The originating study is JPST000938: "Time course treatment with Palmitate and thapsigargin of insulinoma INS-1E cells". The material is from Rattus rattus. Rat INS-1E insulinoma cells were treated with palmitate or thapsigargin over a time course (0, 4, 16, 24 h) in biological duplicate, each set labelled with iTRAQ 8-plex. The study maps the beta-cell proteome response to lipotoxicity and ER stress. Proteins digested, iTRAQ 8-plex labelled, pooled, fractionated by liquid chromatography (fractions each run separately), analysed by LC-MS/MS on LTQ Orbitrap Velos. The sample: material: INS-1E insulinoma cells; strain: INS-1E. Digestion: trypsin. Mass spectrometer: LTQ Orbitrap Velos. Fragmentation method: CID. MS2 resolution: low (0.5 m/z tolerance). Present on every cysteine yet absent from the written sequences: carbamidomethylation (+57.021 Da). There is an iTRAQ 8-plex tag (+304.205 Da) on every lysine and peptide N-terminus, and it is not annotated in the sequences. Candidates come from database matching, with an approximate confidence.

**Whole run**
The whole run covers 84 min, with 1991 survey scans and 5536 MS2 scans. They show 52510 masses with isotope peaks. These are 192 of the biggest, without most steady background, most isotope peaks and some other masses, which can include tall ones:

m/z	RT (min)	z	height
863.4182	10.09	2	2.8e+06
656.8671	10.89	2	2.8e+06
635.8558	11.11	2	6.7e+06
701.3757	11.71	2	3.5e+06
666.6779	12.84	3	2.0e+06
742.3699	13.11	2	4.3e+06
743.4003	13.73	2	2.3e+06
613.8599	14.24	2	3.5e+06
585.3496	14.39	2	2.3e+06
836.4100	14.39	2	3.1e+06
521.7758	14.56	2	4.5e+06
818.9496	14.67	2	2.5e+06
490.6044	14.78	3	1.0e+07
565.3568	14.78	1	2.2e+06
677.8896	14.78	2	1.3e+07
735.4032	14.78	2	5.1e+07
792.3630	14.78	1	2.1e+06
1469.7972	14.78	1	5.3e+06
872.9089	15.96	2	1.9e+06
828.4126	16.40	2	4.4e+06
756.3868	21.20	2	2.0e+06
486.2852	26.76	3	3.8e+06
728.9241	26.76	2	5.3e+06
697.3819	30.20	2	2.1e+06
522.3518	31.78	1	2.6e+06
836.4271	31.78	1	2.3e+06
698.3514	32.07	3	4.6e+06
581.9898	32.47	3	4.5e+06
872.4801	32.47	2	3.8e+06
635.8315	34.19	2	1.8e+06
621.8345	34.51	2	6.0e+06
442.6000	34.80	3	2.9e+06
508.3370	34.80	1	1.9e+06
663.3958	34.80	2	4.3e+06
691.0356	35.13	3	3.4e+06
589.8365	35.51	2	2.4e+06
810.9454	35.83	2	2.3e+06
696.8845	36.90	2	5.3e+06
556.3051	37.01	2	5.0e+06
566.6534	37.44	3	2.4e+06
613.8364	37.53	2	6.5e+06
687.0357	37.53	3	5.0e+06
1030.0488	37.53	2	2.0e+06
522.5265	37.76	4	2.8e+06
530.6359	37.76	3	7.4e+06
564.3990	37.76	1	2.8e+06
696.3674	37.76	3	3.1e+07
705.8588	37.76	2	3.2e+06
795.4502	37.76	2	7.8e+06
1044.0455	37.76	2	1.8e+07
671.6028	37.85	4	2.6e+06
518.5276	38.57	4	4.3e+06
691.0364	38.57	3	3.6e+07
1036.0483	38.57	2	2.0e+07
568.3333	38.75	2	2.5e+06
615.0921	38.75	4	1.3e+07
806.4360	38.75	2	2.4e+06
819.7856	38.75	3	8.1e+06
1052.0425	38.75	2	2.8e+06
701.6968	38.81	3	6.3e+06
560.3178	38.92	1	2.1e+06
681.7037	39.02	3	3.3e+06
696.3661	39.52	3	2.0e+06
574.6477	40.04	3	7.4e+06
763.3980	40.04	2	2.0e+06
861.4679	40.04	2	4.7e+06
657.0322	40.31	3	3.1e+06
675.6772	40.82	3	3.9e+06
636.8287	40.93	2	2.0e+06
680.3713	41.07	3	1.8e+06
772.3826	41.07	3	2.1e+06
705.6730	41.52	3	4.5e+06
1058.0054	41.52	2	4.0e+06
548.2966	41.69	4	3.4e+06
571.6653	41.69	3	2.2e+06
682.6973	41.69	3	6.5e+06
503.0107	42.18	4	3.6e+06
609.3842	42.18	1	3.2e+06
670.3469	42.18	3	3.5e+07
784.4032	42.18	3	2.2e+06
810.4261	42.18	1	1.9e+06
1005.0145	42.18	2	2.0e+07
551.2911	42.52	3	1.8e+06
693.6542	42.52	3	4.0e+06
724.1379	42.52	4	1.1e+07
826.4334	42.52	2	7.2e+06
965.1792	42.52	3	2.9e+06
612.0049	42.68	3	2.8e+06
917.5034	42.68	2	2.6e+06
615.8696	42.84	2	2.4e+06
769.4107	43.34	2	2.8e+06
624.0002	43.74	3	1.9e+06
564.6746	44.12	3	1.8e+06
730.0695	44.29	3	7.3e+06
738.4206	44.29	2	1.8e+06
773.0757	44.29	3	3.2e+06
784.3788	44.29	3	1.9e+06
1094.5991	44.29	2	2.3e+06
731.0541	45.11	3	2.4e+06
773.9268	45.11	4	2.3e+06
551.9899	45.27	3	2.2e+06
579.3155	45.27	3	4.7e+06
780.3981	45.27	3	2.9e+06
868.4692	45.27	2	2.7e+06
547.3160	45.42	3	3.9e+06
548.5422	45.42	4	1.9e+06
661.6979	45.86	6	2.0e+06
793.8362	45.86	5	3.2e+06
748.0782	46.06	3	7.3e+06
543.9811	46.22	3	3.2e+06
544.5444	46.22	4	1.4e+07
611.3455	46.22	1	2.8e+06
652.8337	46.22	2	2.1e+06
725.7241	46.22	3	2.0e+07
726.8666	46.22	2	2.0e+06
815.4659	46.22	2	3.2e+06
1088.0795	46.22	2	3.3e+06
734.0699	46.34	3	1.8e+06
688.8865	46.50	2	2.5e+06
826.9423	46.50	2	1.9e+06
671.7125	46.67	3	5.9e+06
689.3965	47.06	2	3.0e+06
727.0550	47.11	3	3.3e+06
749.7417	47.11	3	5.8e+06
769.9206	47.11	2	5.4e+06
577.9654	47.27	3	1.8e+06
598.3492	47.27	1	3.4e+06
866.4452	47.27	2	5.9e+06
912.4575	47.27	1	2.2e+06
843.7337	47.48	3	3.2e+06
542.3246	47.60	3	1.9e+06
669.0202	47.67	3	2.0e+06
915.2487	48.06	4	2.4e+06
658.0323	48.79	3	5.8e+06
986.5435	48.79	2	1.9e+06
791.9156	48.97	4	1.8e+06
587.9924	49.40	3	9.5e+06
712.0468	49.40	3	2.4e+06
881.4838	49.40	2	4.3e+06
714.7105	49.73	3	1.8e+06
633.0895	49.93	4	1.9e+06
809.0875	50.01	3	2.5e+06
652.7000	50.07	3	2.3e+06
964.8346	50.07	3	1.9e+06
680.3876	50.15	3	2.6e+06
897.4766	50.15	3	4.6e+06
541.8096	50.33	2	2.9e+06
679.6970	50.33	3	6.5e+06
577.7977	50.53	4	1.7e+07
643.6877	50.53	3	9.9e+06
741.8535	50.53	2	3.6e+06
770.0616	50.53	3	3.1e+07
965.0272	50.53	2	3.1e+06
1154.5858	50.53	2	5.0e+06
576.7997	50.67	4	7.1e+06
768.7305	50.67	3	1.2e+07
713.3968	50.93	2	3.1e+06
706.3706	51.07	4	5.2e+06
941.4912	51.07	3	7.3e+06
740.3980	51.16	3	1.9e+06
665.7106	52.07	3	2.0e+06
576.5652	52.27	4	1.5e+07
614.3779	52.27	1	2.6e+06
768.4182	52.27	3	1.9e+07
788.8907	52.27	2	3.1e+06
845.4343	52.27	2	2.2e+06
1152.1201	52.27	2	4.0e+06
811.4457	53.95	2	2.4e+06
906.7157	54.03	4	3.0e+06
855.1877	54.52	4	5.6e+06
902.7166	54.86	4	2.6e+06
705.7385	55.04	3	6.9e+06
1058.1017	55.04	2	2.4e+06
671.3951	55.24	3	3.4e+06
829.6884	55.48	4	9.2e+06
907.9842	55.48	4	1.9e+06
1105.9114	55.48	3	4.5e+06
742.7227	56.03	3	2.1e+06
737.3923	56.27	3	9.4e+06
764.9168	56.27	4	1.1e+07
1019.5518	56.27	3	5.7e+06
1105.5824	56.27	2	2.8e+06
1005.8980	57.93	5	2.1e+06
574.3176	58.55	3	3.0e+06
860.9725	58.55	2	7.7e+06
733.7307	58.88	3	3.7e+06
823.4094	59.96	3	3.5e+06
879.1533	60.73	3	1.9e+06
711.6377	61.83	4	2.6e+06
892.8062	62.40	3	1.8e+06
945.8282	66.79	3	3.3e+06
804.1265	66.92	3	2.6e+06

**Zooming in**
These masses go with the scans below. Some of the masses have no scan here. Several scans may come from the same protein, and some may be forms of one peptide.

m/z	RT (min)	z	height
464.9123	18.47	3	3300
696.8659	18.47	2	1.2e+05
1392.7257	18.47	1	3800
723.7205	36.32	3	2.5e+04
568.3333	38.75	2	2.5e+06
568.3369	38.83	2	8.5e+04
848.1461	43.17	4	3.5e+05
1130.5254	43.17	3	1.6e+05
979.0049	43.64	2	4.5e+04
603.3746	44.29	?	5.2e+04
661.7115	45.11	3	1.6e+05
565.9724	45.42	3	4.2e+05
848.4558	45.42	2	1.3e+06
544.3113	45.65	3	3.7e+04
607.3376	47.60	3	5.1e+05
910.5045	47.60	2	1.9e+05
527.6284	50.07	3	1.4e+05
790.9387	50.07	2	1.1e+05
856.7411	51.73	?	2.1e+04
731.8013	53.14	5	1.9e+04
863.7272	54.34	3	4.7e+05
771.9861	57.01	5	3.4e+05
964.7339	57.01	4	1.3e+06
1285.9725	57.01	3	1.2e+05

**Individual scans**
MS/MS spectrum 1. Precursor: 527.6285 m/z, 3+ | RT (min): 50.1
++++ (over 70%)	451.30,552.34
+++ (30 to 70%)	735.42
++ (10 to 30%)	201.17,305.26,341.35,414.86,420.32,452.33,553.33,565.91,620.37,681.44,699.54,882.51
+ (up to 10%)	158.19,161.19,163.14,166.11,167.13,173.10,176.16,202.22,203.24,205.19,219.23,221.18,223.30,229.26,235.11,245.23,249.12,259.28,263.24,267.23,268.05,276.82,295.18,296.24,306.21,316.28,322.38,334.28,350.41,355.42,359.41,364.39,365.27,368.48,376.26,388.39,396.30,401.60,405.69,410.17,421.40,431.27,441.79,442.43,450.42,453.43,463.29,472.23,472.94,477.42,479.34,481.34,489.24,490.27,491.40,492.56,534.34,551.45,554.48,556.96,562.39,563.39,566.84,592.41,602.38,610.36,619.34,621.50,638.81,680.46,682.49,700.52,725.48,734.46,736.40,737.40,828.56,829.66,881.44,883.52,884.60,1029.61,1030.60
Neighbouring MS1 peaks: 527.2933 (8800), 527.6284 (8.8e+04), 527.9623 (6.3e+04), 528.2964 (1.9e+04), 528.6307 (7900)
Peptide: DSLDFFTK (99%)
Source protein: Guanine nucleotide-binding protein-like 3 (Gnl3, Q811S9, Rattus norvegicus)
Peak identities:
  451.30 y1
  552.34 y2
  276.82 y2^2
  699.54 y3
  420.32 b1
  620.37 b3
  735.42 b4
  882.51 b5
  1029.61 b6
  565.91 b7^2
  534.34 y2-H2O
  681.44 y3-H2O
  828.56 y4-H2O
  414.86 y4-H2O^2
  602.38 b3-H2O
  421.40 b1 13C
  452.33 y1 13C
  553.33 y2 13C
  621.50 b3 13C
  700.52 y3 13C
  736.40 b4 13C
  829.66 y4-H2O 13C
  883.52 b5 13C
  1030.60 b6 13C

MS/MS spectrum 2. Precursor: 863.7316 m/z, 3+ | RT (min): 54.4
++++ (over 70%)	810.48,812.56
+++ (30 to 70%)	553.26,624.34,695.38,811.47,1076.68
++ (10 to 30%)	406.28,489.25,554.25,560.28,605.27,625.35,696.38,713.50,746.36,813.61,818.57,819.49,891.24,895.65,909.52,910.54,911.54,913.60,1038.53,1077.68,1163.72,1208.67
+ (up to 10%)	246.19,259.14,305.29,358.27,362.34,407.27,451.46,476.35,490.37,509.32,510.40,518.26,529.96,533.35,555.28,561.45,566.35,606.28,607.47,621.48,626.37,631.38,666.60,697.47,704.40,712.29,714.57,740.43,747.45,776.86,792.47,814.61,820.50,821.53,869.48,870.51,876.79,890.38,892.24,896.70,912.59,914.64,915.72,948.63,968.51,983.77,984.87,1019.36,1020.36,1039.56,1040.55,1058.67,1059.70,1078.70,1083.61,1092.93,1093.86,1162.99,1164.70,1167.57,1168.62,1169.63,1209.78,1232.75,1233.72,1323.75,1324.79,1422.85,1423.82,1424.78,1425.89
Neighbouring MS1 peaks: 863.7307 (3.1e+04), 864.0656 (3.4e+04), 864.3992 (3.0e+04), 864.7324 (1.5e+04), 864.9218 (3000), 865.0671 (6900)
Peptide: no confident match

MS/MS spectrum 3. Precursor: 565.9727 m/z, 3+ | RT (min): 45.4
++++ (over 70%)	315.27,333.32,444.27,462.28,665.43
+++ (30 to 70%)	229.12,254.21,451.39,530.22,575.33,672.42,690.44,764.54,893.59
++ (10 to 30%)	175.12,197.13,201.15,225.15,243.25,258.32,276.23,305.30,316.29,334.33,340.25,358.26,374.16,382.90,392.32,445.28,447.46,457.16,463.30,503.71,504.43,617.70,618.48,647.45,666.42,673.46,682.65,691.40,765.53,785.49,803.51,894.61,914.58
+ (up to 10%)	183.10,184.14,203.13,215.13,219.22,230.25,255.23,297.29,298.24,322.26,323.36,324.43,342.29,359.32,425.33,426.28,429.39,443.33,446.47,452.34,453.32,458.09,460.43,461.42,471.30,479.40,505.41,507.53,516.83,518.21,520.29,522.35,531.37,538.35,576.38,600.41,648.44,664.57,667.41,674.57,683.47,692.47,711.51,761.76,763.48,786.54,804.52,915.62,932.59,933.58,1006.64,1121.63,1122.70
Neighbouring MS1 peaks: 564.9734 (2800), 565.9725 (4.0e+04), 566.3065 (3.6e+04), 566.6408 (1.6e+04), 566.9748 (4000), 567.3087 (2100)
Peptide: SSSVVELDLEGTR (99%)
Source protein: La-related protein 7 (Larp7, Q5XI01, Rattus norvegicus)
Peak identities:
  175.12 y1
  276.23 y2
  333.32 y3
  462.28 y4
  575.33 y5
  690.44 y6
  803.51 y7
  932.59 y8
  392.32 b1
  479.40 b2
  665.43 b4
  764.54 b5
  893.59 b6
  447.46 b6^2
  1006.64 b7
  1121.63 b8
  682.65 b10^2
  761.76 b12^2
  315.27 y3-H2O
  444.27 y4-H2O
  785.49 y7-H2O
  461.42 b2-H2O
  647.45 b4-H2O
  451.39 a2
  538.35 a3
  463.30 y4 13C
  576.38 y5 13C
  648.44 b4-H2O 13C
  666.42 b4 13C
  691.40 y6 13C
  765.53 b5 13C
  786.54 y7-H2O 13C
  804.52 y7 13C
  894.61 b6 13C
  933.58 y8 13C

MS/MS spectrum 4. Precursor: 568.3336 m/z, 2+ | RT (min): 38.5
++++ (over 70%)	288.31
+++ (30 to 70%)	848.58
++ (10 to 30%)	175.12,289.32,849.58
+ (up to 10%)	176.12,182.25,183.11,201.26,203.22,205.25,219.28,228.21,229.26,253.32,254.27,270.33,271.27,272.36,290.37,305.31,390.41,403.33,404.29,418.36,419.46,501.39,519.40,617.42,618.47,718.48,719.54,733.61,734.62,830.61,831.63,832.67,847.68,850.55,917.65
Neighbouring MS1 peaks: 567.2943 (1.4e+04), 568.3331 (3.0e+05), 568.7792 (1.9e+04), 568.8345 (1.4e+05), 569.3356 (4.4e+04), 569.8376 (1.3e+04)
Peptide: LTVDDIR (99%)
Source protein: Glucose-6-phosphate 1-dehydrogenase (G6pdx, P05370, Rattus norvegicus) (or a close relative)
Peak identities:
  175.12 y1
  288.31 y2
  403.33 y3
  718.48 y6
  418.36 b1
  618.47 b3
  733.61 b4
  848.58 b5
  270.33 y2-H2O
  271.27 y2-NH3
  404.29 y3 13C
  419.46 b1 13C
  719.54 y6 13C
  734.62 b4 13C
  849.58 b5 13C

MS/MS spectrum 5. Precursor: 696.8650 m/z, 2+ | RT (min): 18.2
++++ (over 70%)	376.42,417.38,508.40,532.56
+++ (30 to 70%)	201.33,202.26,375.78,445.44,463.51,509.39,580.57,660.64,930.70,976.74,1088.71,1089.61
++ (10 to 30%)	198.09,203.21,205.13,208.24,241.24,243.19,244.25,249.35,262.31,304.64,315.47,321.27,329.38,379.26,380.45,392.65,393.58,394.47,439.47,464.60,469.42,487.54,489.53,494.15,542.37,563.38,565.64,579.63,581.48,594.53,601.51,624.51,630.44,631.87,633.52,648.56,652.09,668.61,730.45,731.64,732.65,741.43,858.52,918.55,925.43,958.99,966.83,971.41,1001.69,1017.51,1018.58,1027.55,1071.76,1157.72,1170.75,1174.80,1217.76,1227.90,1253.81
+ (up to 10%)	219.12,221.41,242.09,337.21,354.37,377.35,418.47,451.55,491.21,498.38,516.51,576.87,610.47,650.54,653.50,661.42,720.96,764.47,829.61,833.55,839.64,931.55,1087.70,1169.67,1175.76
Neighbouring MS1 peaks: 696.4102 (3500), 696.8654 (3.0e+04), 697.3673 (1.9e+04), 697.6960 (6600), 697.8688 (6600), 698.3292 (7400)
Peptide: ASPTAEDIER (99%)
Source protein: TELO2-interacting protein 1 homolog (Tti1, A6JWU6, Rattus norvegicus)
Peak identities:
  417.38 y3
  833.55 y7
  930.70 y8
  1017.51 y9
  376.42 b1
  463.51 b2
  976.74 b7
  445.44 b2-H2O
  542.37 b3-H2O
  1071.76 b8-H2O
  633.52 a4
  532.56 y4 or a3
  377.35 b1 13C
  418.47 y3 13C
  931.55 y8 13C

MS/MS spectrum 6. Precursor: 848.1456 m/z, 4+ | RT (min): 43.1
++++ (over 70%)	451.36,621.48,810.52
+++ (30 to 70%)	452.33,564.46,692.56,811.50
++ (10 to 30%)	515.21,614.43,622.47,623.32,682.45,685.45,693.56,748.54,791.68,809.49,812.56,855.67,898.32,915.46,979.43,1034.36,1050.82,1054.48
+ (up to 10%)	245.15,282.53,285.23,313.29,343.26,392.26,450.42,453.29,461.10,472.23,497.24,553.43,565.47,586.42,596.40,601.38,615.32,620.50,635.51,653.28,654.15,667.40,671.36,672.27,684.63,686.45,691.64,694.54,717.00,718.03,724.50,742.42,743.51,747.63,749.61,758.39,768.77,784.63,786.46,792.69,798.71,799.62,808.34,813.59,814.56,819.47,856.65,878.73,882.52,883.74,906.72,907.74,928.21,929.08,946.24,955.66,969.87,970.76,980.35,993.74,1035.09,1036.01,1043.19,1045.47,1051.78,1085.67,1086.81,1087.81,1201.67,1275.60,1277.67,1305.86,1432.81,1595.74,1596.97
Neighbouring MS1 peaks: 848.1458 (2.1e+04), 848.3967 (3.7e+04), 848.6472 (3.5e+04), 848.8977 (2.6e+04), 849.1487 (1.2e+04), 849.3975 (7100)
Peptide: M[Oxidation]TEQLMM[Oxidation]CAYCVTEPSAGSDVAGIK (75%); else M[Oxidation]TEQLM[Oxidation]MCAYCVTEPSAGSDVAGIK (10%)
The site of the modification is ambiguous.
Source protein: Medium-chain specific acyl-CoA dehydrogenase, mitochondrial (Acadm, A6HWP6, Rattus norvegicus)
Peak identities (best match):
  451.36 y1
  564.46 y2
  621.48 y3
  692.56 y4
  791.68 y5
  906.72 y6
  993.74 y7
  1050.82 y8
  1305.86 y11
  898.32 y15^2
  979.43 y16^2
  553.43 b2
  682.45 b3
  810.52 b4
  1054.48 b6
  1201.67 b7
  1432.81 b9
  717.00 b9^2
  1595.74 b10
  1043.19 b14^2
  565.47 y2 13C
  622.47 y3 13C
  693.56 y4 13C
  811.50 b4 13C
  1051.78 y8 13C

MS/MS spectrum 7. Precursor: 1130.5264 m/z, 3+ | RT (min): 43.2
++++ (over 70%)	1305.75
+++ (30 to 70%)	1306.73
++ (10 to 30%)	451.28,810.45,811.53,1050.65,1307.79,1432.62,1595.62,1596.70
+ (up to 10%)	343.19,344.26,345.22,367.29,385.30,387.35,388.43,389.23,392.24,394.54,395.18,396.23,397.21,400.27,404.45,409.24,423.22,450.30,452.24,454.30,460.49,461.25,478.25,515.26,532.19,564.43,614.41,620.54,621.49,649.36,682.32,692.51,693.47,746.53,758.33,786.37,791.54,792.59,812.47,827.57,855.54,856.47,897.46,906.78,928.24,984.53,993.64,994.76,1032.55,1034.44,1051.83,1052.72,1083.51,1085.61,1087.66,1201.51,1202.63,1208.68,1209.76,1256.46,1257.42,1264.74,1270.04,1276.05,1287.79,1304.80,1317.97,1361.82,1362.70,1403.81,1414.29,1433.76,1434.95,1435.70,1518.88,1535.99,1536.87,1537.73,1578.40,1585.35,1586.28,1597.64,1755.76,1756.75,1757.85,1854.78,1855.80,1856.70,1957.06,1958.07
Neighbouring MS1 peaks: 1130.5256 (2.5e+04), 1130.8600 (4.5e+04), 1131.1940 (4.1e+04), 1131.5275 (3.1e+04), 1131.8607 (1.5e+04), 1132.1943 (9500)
Peptide: M[Oxidation]TEQLM[Oxidation]MCAYCVTEPSAGSDVAGIK (45%); else M[Oxidation]TEQLMM[Oxidation]CAYCVTEPSAGSDVAGIK (40%)
The site of the modification is ambiguous.
Source protein: Medium-chain specific acyl-CoA dehydrogenase, mitochondrial (Acadm, A6HWP6, Rattus norvegicus)
Peak identities (best match):
  451.28 y1
  564.43 y2
  621.49 y3
  692.51 y4
  791.54 y5
  993.64 y7
  1050.65 y8
  1208.68 y10
  1305.75 y11
  1434.95 y12
  1535.99 y13
  682.32 b3
  810.45 b4
  1201.51 b7
  1432.62 b9
  1595.62 b10
  1755.76 b11
  1854.78 b12
  1287.79 y11-H2O
  693.47 y4 13C
  811.53 b4 13C
  1051.83 y8 13C
  1202.63 b7 13C
  1306.73 y11 13C
  1433.76 b9 13C
  1536.87 y13 13C
  1596.70 b10 13C
  1756.75 b11 13C
  1855.80 b12 13C

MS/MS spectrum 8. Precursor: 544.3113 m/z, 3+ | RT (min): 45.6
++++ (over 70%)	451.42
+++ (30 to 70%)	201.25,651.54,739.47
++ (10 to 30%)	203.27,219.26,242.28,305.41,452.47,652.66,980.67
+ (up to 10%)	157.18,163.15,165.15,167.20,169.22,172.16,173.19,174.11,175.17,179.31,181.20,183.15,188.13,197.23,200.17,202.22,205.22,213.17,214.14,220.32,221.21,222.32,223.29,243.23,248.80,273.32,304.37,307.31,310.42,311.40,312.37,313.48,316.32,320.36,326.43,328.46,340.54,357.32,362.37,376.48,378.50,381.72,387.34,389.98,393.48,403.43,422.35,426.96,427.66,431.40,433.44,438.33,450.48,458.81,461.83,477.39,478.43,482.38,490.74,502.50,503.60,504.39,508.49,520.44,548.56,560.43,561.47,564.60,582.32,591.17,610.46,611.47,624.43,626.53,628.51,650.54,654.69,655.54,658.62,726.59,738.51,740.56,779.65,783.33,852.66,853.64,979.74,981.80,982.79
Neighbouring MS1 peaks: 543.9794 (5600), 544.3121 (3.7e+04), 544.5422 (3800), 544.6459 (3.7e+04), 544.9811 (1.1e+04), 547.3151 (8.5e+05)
Peptide: GDFDLQISK (99%)
Source protein: DNA polymerase nu (Haus3, F1LWX6, Rattus norvegicus)
Peak identities:
  451.42 y1
  651.54 y3
  779.65 y4
  504.39 y6^2
  362.37 b1
  477.39 b2
  624.43 b3
  739.47 b4
  852.66 b5
  980.67 b6
  433.44 y1-H2O
  520.44 y2-H2O
  452.47 y1 13C
  652.66 y3 13C
  740.56 b4 13C
  853.64 b5 13C
  981.80 b6 13C

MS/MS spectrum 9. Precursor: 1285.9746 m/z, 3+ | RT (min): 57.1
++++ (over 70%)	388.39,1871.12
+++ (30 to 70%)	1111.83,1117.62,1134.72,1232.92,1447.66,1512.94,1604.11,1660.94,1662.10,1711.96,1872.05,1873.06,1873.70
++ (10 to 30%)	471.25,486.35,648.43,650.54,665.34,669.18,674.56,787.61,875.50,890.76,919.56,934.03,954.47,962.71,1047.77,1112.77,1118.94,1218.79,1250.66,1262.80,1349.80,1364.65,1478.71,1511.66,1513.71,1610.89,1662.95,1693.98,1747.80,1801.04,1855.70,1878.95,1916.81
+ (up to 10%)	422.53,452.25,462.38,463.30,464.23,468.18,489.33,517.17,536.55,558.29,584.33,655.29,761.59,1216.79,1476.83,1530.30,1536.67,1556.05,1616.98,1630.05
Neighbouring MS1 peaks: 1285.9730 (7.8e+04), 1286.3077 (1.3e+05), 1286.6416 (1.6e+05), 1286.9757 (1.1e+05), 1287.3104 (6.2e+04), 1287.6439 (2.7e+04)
Peptide: M[Oxidation]TIAGTTDSPTDVTHHPIPSEDDINFILNEVR (90%)
Source protein: Glycerol-3-phosphate dehydrogenase, mitochondrial (Gpd2, P35571, Rattus norvegicus)
Peak identities:
  517.17 y4
  890.76 y7
  1117.62 y9
  1232.92 y10
  674.56 y11^2
  1476.83 y12
  1660.94 y14
  1871.12 y16
  954.47 y25^3
  452.25 b1
  1111.83 b8
  1511.66 b12
  1610.89 b13
  1711.96 b14
  648.43 b3-H2O or b10^2
  1693.98 b14-H2O or y31-H2O^2
  1112.77 b8 13C
  1662.10 y14 13C
  1872.05 y16 13C

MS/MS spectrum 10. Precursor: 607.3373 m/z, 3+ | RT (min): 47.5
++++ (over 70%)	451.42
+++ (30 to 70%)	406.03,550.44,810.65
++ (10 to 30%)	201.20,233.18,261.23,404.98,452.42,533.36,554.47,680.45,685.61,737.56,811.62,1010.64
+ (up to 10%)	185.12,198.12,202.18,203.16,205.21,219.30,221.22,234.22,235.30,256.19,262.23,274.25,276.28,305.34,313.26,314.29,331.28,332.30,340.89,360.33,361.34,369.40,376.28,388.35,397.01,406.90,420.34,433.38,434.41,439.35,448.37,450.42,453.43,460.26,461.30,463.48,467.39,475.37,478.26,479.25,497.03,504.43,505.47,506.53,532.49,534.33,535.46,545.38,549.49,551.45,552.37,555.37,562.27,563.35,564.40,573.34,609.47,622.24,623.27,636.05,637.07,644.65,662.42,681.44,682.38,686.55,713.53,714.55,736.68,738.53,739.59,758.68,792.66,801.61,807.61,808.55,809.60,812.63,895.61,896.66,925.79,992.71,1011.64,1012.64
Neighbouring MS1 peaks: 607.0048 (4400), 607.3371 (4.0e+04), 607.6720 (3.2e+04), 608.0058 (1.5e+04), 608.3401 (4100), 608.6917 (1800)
Peptide: DIFGASDPYVK (99%)
Source protein: HECT-type E3 ubiquitin transferase (Nedd4l, F1LRN8, Rattus norvegicus)
Peak identities:
  451.42 y1
  550.44 y2
  713.53 y3
  810.65 y4
  406.03 y4^2
  463.48 y5^2
  420.34 b1
  680.45 b3
  737.56 b4
  808.55 b5
  404.98 b5^2
  895.61 b6
  448.37 b6^2
  1010.64 b7
  554.47 b8^2
  685.61 b10^2
  532.49 y2-H2O
  533.36 b2 or y7-H2O^2
  452.42 y1 13C
  551.45 y2 13C
  681.44 b3 13C
  714.55 y3 13C
  738.53 b4 13C
  809.60 b5 13C
  811.62 y4 13C
  896.66 b6 13C
  1011.64 b7 13C

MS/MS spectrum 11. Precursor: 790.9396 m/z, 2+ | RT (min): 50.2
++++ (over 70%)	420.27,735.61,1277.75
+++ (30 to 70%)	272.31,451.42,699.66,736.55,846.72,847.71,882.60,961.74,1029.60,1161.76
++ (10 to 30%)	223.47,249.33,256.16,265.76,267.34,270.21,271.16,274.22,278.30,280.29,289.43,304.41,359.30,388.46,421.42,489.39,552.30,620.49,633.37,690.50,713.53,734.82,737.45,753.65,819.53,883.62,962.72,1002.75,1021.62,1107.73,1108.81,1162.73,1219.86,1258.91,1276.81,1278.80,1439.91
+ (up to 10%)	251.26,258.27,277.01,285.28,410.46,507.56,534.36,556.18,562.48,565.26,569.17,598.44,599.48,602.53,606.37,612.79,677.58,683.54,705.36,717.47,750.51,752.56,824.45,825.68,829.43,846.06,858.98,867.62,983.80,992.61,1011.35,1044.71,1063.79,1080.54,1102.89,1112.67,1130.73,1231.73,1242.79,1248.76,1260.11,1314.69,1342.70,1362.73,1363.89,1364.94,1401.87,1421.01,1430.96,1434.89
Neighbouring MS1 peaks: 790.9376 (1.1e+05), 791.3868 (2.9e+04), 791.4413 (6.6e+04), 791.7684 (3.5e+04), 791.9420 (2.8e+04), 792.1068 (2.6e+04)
Same neutral mass as scan 1, at another charge and at about the same time. Shared peaks include that scan's b1, b3, b4, b5, b6, y1, y2 and y3.
Peptide: DSLDFFTK (99%)
Source protein: Guanine nucleotide-binding protein-like 3 (Gnl3, Q811S9, Rattus norvegicus)
Peak identities:
  451.42 y1
  552.30 y2
  699.66 y3
  846.72 y4
  961.74 y5
  1161.76 y7
  420.27 b1
  507.56 b2
  620.49 b3
  735.61 b4
  882.60 b5
  1029.60 b6
  1130.73 b7
  534.36 y2-H2O
  489.39 b2-H2O
  602.53 b3-H2O
  717.47 b4-H2O
  1112.67 b7-H2O
  421.42 b1 13C
  736.55 b4 13C
  883.62 b5 13C
  962.72 y5 13C
  1162.73 y7 13C

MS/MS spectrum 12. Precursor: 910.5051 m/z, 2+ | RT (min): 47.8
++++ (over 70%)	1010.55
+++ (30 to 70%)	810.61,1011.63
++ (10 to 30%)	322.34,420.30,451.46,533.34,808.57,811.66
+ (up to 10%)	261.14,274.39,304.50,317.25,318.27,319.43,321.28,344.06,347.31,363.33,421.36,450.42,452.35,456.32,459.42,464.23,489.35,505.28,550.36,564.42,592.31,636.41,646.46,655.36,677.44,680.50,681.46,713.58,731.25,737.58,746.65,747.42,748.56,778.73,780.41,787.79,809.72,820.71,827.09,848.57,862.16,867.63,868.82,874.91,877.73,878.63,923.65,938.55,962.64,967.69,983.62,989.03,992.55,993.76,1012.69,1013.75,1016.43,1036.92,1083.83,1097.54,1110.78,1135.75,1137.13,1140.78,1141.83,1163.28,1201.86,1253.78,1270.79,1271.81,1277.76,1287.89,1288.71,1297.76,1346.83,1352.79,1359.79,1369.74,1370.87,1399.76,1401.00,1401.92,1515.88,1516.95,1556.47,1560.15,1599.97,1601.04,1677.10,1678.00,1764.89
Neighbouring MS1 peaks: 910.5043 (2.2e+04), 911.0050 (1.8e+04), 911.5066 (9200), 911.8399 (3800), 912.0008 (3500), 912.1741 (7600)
The same neutral mass as scan 10, at another charge and at about the same time. Recurring here: that scan's b1, b3, b4, b5, b7, y1, y3 and y4.
Peptide: DIFGASDPYVK (99%)
Source protein: HECT-type E3 ubiquitin transferase (Nedd4l, F1LRN8, Rattus norvegicus)
Peak identities:
  451.46 y1
  713.58 y3
  810.61 y4
  1083.83 y7
  1140.78 y8
  1287.89 y9
  1401.00 y10
  420.30 b1
  533.34 b2
  680.50 b3
  737.58 b4
  808.57 b5
  1010.55 b7
  1369.74 b10
  877.73 b6-H2O
  992.55 b7-H2O
  867.63 a6
  421.36 b1 13C
  452.35 y1 13C
  681.46 b3 13C
  809.72 b5 13C
  811.66 y4 13C
  878.63 b6-H2O 13C
  1011.63 b7 13C
  1141.83 y8 13C
  1288.71 y9 13C
  1401.92 y10 13C

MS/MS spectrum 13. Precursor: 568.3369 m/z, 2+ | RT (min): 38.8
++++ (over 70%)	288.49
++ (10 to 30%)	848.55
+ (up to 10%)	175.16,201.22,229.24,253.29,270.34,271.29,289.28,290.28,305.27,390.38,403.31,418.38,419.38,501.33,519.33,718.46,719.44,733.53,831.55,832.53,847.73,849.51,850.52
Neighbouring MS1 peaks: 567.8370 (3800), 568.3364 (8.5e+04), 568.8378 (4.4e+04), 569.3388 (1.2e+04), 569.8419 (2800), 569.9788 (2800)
The same precursor as scan 4 and at about the same time. Recurring here: that scan's b1, b4, b5, y1, y2, y3 and y6.
Peptide: LTVDDIR (98%)
Source protein: Glucose-6-phosphate 1-dehydrogenase (G6pdx, P05370, Rattus norvegicus) (or a close relative)
Peak identities:
  175.16 y1
  288.49 y2
  403.31 y3
  718.46 y6
  418.38 b1
  733.53 b4
  848.55 b5
  271.29 y2-NH3
  831.55 b5-NH3
  390.38 a1
  419.38 b1 13C
  719.44 y6 13C
  832.53 b5-NH3 13C
  849.51 b5 13C

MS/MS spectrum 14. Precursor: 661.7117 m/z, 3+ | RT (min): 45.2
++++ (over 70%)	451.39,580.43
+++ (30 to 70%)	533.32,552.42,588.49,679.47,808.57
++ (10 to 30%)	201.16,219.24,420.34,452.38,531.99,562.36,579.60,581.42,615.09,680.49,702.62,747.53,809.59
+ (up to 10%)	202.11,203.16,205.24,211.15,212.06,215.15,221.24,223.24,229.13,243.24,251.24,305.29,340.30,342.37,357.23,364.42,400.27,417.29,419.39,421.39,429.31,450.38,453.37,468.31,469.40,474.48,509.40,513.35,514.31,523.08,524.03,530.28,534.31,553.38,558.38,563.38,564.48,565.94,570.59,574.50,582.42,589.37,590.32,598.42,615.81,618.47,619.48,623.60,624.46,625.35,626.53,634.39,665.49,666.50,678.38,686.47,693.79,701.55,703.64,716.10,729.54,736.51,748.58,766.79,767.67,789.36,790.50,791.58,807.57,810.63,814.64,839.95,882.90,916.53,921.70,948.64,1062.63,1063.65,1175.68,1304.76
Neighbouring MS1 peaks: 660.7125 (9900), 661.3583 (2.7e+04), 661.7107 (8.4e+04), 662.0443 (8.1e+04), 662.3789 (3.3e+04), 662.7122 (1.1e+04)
Peptide: AGM[Oxidation]VQRVQNEVK (30%)
Source protein: Serine/threonine-protein kinase PLK4 (Plk4, B2GUY1, Rattus norvegicus), if the peptide is right
Peak identities:
  451.39 y1
  702.62 y9^2
  580.43 b3
  807.57 b5
  1062.63 b7
  531.99 b7^2
  562.36 b3-H2O
  790.50 b5-NH3
  552.42 a3
  679.47 y3 or b4
  452.38 y1 13C
  563.38 b3-H2O 13C
  581.42 b3 13C
  791.58 b5-NH3 13C
  1063.65 b7 13C

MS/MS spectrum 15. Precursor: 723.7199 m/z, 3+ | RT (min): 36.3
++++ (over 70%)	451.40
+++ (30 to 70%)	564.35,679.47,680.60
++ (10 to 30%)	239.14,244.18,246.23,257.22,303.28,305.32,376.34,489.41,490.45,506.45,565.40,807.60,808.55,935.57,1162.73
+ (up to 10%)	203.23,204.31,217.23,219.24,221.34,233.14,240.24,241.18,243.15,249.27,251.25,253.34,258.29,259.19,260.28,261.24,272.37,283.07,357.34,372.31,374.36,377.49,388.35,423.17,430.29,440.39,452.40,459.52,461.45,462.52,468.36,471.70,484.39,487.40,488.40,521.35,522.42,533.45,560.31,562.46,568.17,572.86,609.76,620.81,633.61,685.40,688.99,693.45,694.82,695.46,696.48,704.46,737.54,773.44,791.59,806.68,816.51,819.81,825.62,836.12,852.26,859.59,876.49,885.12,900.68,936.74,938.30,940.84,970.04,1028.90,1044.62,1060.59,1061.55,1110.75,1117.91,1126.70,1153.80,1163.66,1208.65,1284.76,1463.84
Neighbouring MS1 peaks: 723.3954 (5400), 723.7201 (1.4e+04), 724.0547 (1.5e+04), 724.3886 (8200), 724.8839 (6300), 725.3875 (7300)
Peptide: TWTLELSPELVSMTTR at M+1 (50%)
Source protein: Nucleoporin 205 (Nup205, A0A8I5ZJ67, Rattus norvegicus), if the peptide is right
Peak identities:
  807.60 y7
  693.45 b3
  935.57 b5
  564.35 a2
  808.55 y7 13C
  936.74 b5 13C

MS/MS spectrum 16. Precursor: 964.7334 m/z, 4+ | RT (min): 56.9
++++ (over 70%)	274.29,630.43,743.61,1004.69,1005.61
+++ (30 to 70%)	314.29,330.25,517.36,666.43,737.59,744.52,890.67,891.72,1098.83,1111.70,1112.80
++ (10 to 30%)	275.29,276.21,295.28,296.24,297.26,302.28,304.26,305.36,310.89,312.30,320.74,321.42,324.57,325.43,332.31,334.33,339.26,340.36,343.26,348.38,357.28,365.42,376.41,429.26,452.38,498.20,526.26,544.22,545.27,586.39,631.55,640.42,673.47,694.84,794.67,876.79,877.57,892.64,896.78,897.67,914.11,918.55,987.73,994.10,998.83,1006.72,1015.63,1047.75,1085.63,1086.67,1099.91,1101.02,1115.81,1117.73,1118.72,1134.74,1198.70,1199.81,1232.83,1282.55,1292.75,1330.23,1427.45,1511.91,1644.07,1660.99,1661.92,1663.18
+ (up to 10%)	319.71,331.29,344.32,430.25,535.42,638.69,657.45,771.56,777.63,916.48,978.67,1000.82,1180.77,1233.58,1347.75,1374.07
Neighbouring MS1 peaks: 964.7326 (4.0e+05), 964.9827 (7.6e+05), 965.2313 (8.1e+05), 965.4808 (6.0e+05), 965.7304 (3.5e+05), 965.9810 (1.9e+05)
The same neutral mass as scan 9, in a different charge state and at about the same time. Shared peaks include that scan's b1, b8, b12, y4, y7, y9, y10 and y14.
Peptide: M[Oxidation]TIAGTTDSPTDVTHHPIPSEDDINFILNEVR (99%)
Source protein: Glycerol-3-phosphate dehydrogenase, mitochondrial (Gpd2, P35571, Rattus norvegicus)
Peak identities:
  274.29 y2
  517.36 y4
  630.43 y5
  743.61 y6
  890.67 y7
  1004.69 y8
  1117.73 y9
  1232.83 y10
  1347.75 y11
  1660.99 y14
  452.38 b1
  666.43 b3
  737.59 b4
  1111.70 b8
  1198.70 b9
  1511.91 b12
  1098.83 b18^2
  535.42 b2-H2O
  877.57 b6-H2O
  978.67 b7-H2O
  631.55 y5 13C
  744.52 y6 13C
  891.72 y7 13C
  1112.80 b8 13C
  1199.81 b9 13C
  1661.92 y14 13C

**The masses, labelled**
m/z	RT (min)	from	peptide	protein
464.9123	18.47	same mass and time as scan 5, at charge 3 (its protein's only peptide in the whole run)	ASPTAEDIER	Tti1 (rests on one peptide)
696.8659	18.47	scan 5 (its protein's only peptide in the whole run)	ASPTAEDIER	Tti1 (rests on one peptide)
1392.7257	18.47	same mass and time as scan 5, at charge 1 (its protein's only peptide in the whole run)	ASPTAEDIER	Tti1 (rests on one peptide)
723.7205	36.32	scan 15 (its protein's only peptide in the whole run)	TWTLELSPELVSMTTR at M+1 (uncertain)	Nup205, if the peptide is right (rests on one peptide)
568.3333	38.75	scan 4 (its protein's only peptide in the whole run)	LTVDDIR	G6pdx (or a close relative) (rests on one peptide)
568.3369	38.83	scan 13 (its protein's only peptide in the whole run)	LTVDDIR	G6pdx (or a close relative) (rests on one peptide)
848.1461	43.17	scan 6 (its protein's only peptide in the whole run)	M[Oxidation]TEQLMM[Oxidation]CAYCVTEPSAGSDVAGIK (site uncertain)	Acadm (rests on one peptide)
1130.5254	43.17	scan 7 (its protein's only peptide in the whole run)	M[Oxidation]TEQLM[Oxidation]MCAYCVTEPSAGSDVAGIK (site uncertain)	Acadm (rests on one peptide)
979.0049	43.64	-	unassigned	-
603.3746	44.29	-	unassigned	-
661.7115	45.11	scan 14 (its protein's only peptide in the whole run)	AGM[Oxidation]VQRVQNEVK (only a guess)	Plk4, if the peptide is right (rests on one peptide)
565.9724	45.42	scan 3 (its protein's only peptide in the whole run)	SSSVVELDLEGTR	Larp7 (rests on one peptide)
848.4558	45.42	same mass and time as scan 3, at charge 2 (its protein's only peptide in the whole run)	SSSVVELDLEGTR	Larp7 (rests on one peptide)
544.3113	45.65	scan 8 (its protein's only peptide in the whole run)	GDFDLQISK	Haus3 (rests on one peptide)
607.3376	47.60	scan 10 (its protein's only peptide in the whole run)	DIFGASDPYVK	Nedd4l (rests on one peptide)
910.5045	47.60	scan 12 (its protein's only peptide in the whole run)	DIFGASDPYVK	Nedd4l (rests on one peptide)
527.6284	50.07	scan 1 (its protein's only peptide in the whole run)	DSLDFFTK	Gnl3 (rests on one peptide)
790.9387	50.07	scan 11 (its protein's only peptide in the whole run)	DSLDFFTK	Gnl3 (rests on one peptide)
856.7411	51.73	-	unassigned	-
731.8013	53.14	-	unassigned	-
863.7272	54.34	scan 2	unassigned	-
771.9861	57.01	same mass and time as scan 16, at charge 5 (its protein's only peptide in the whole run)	M[Oxidation]TIAGTTDSPTDVTHHPIPSEDDINFILNEVR	Gpd2 (rests on one peptide)
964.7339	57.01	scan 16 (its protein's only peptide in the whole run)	M[Oxidation]TIAGTTDSPTDVTHHPIPSEDDINFILNEVR	Gpd2 (rests on one peptide)
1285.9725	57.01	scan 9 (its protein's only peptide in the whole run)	M[Oxidation]TIAGTTDSPTDVTHHPIPSEDDINFILNEVR	Gpd2 (rests on one peptide)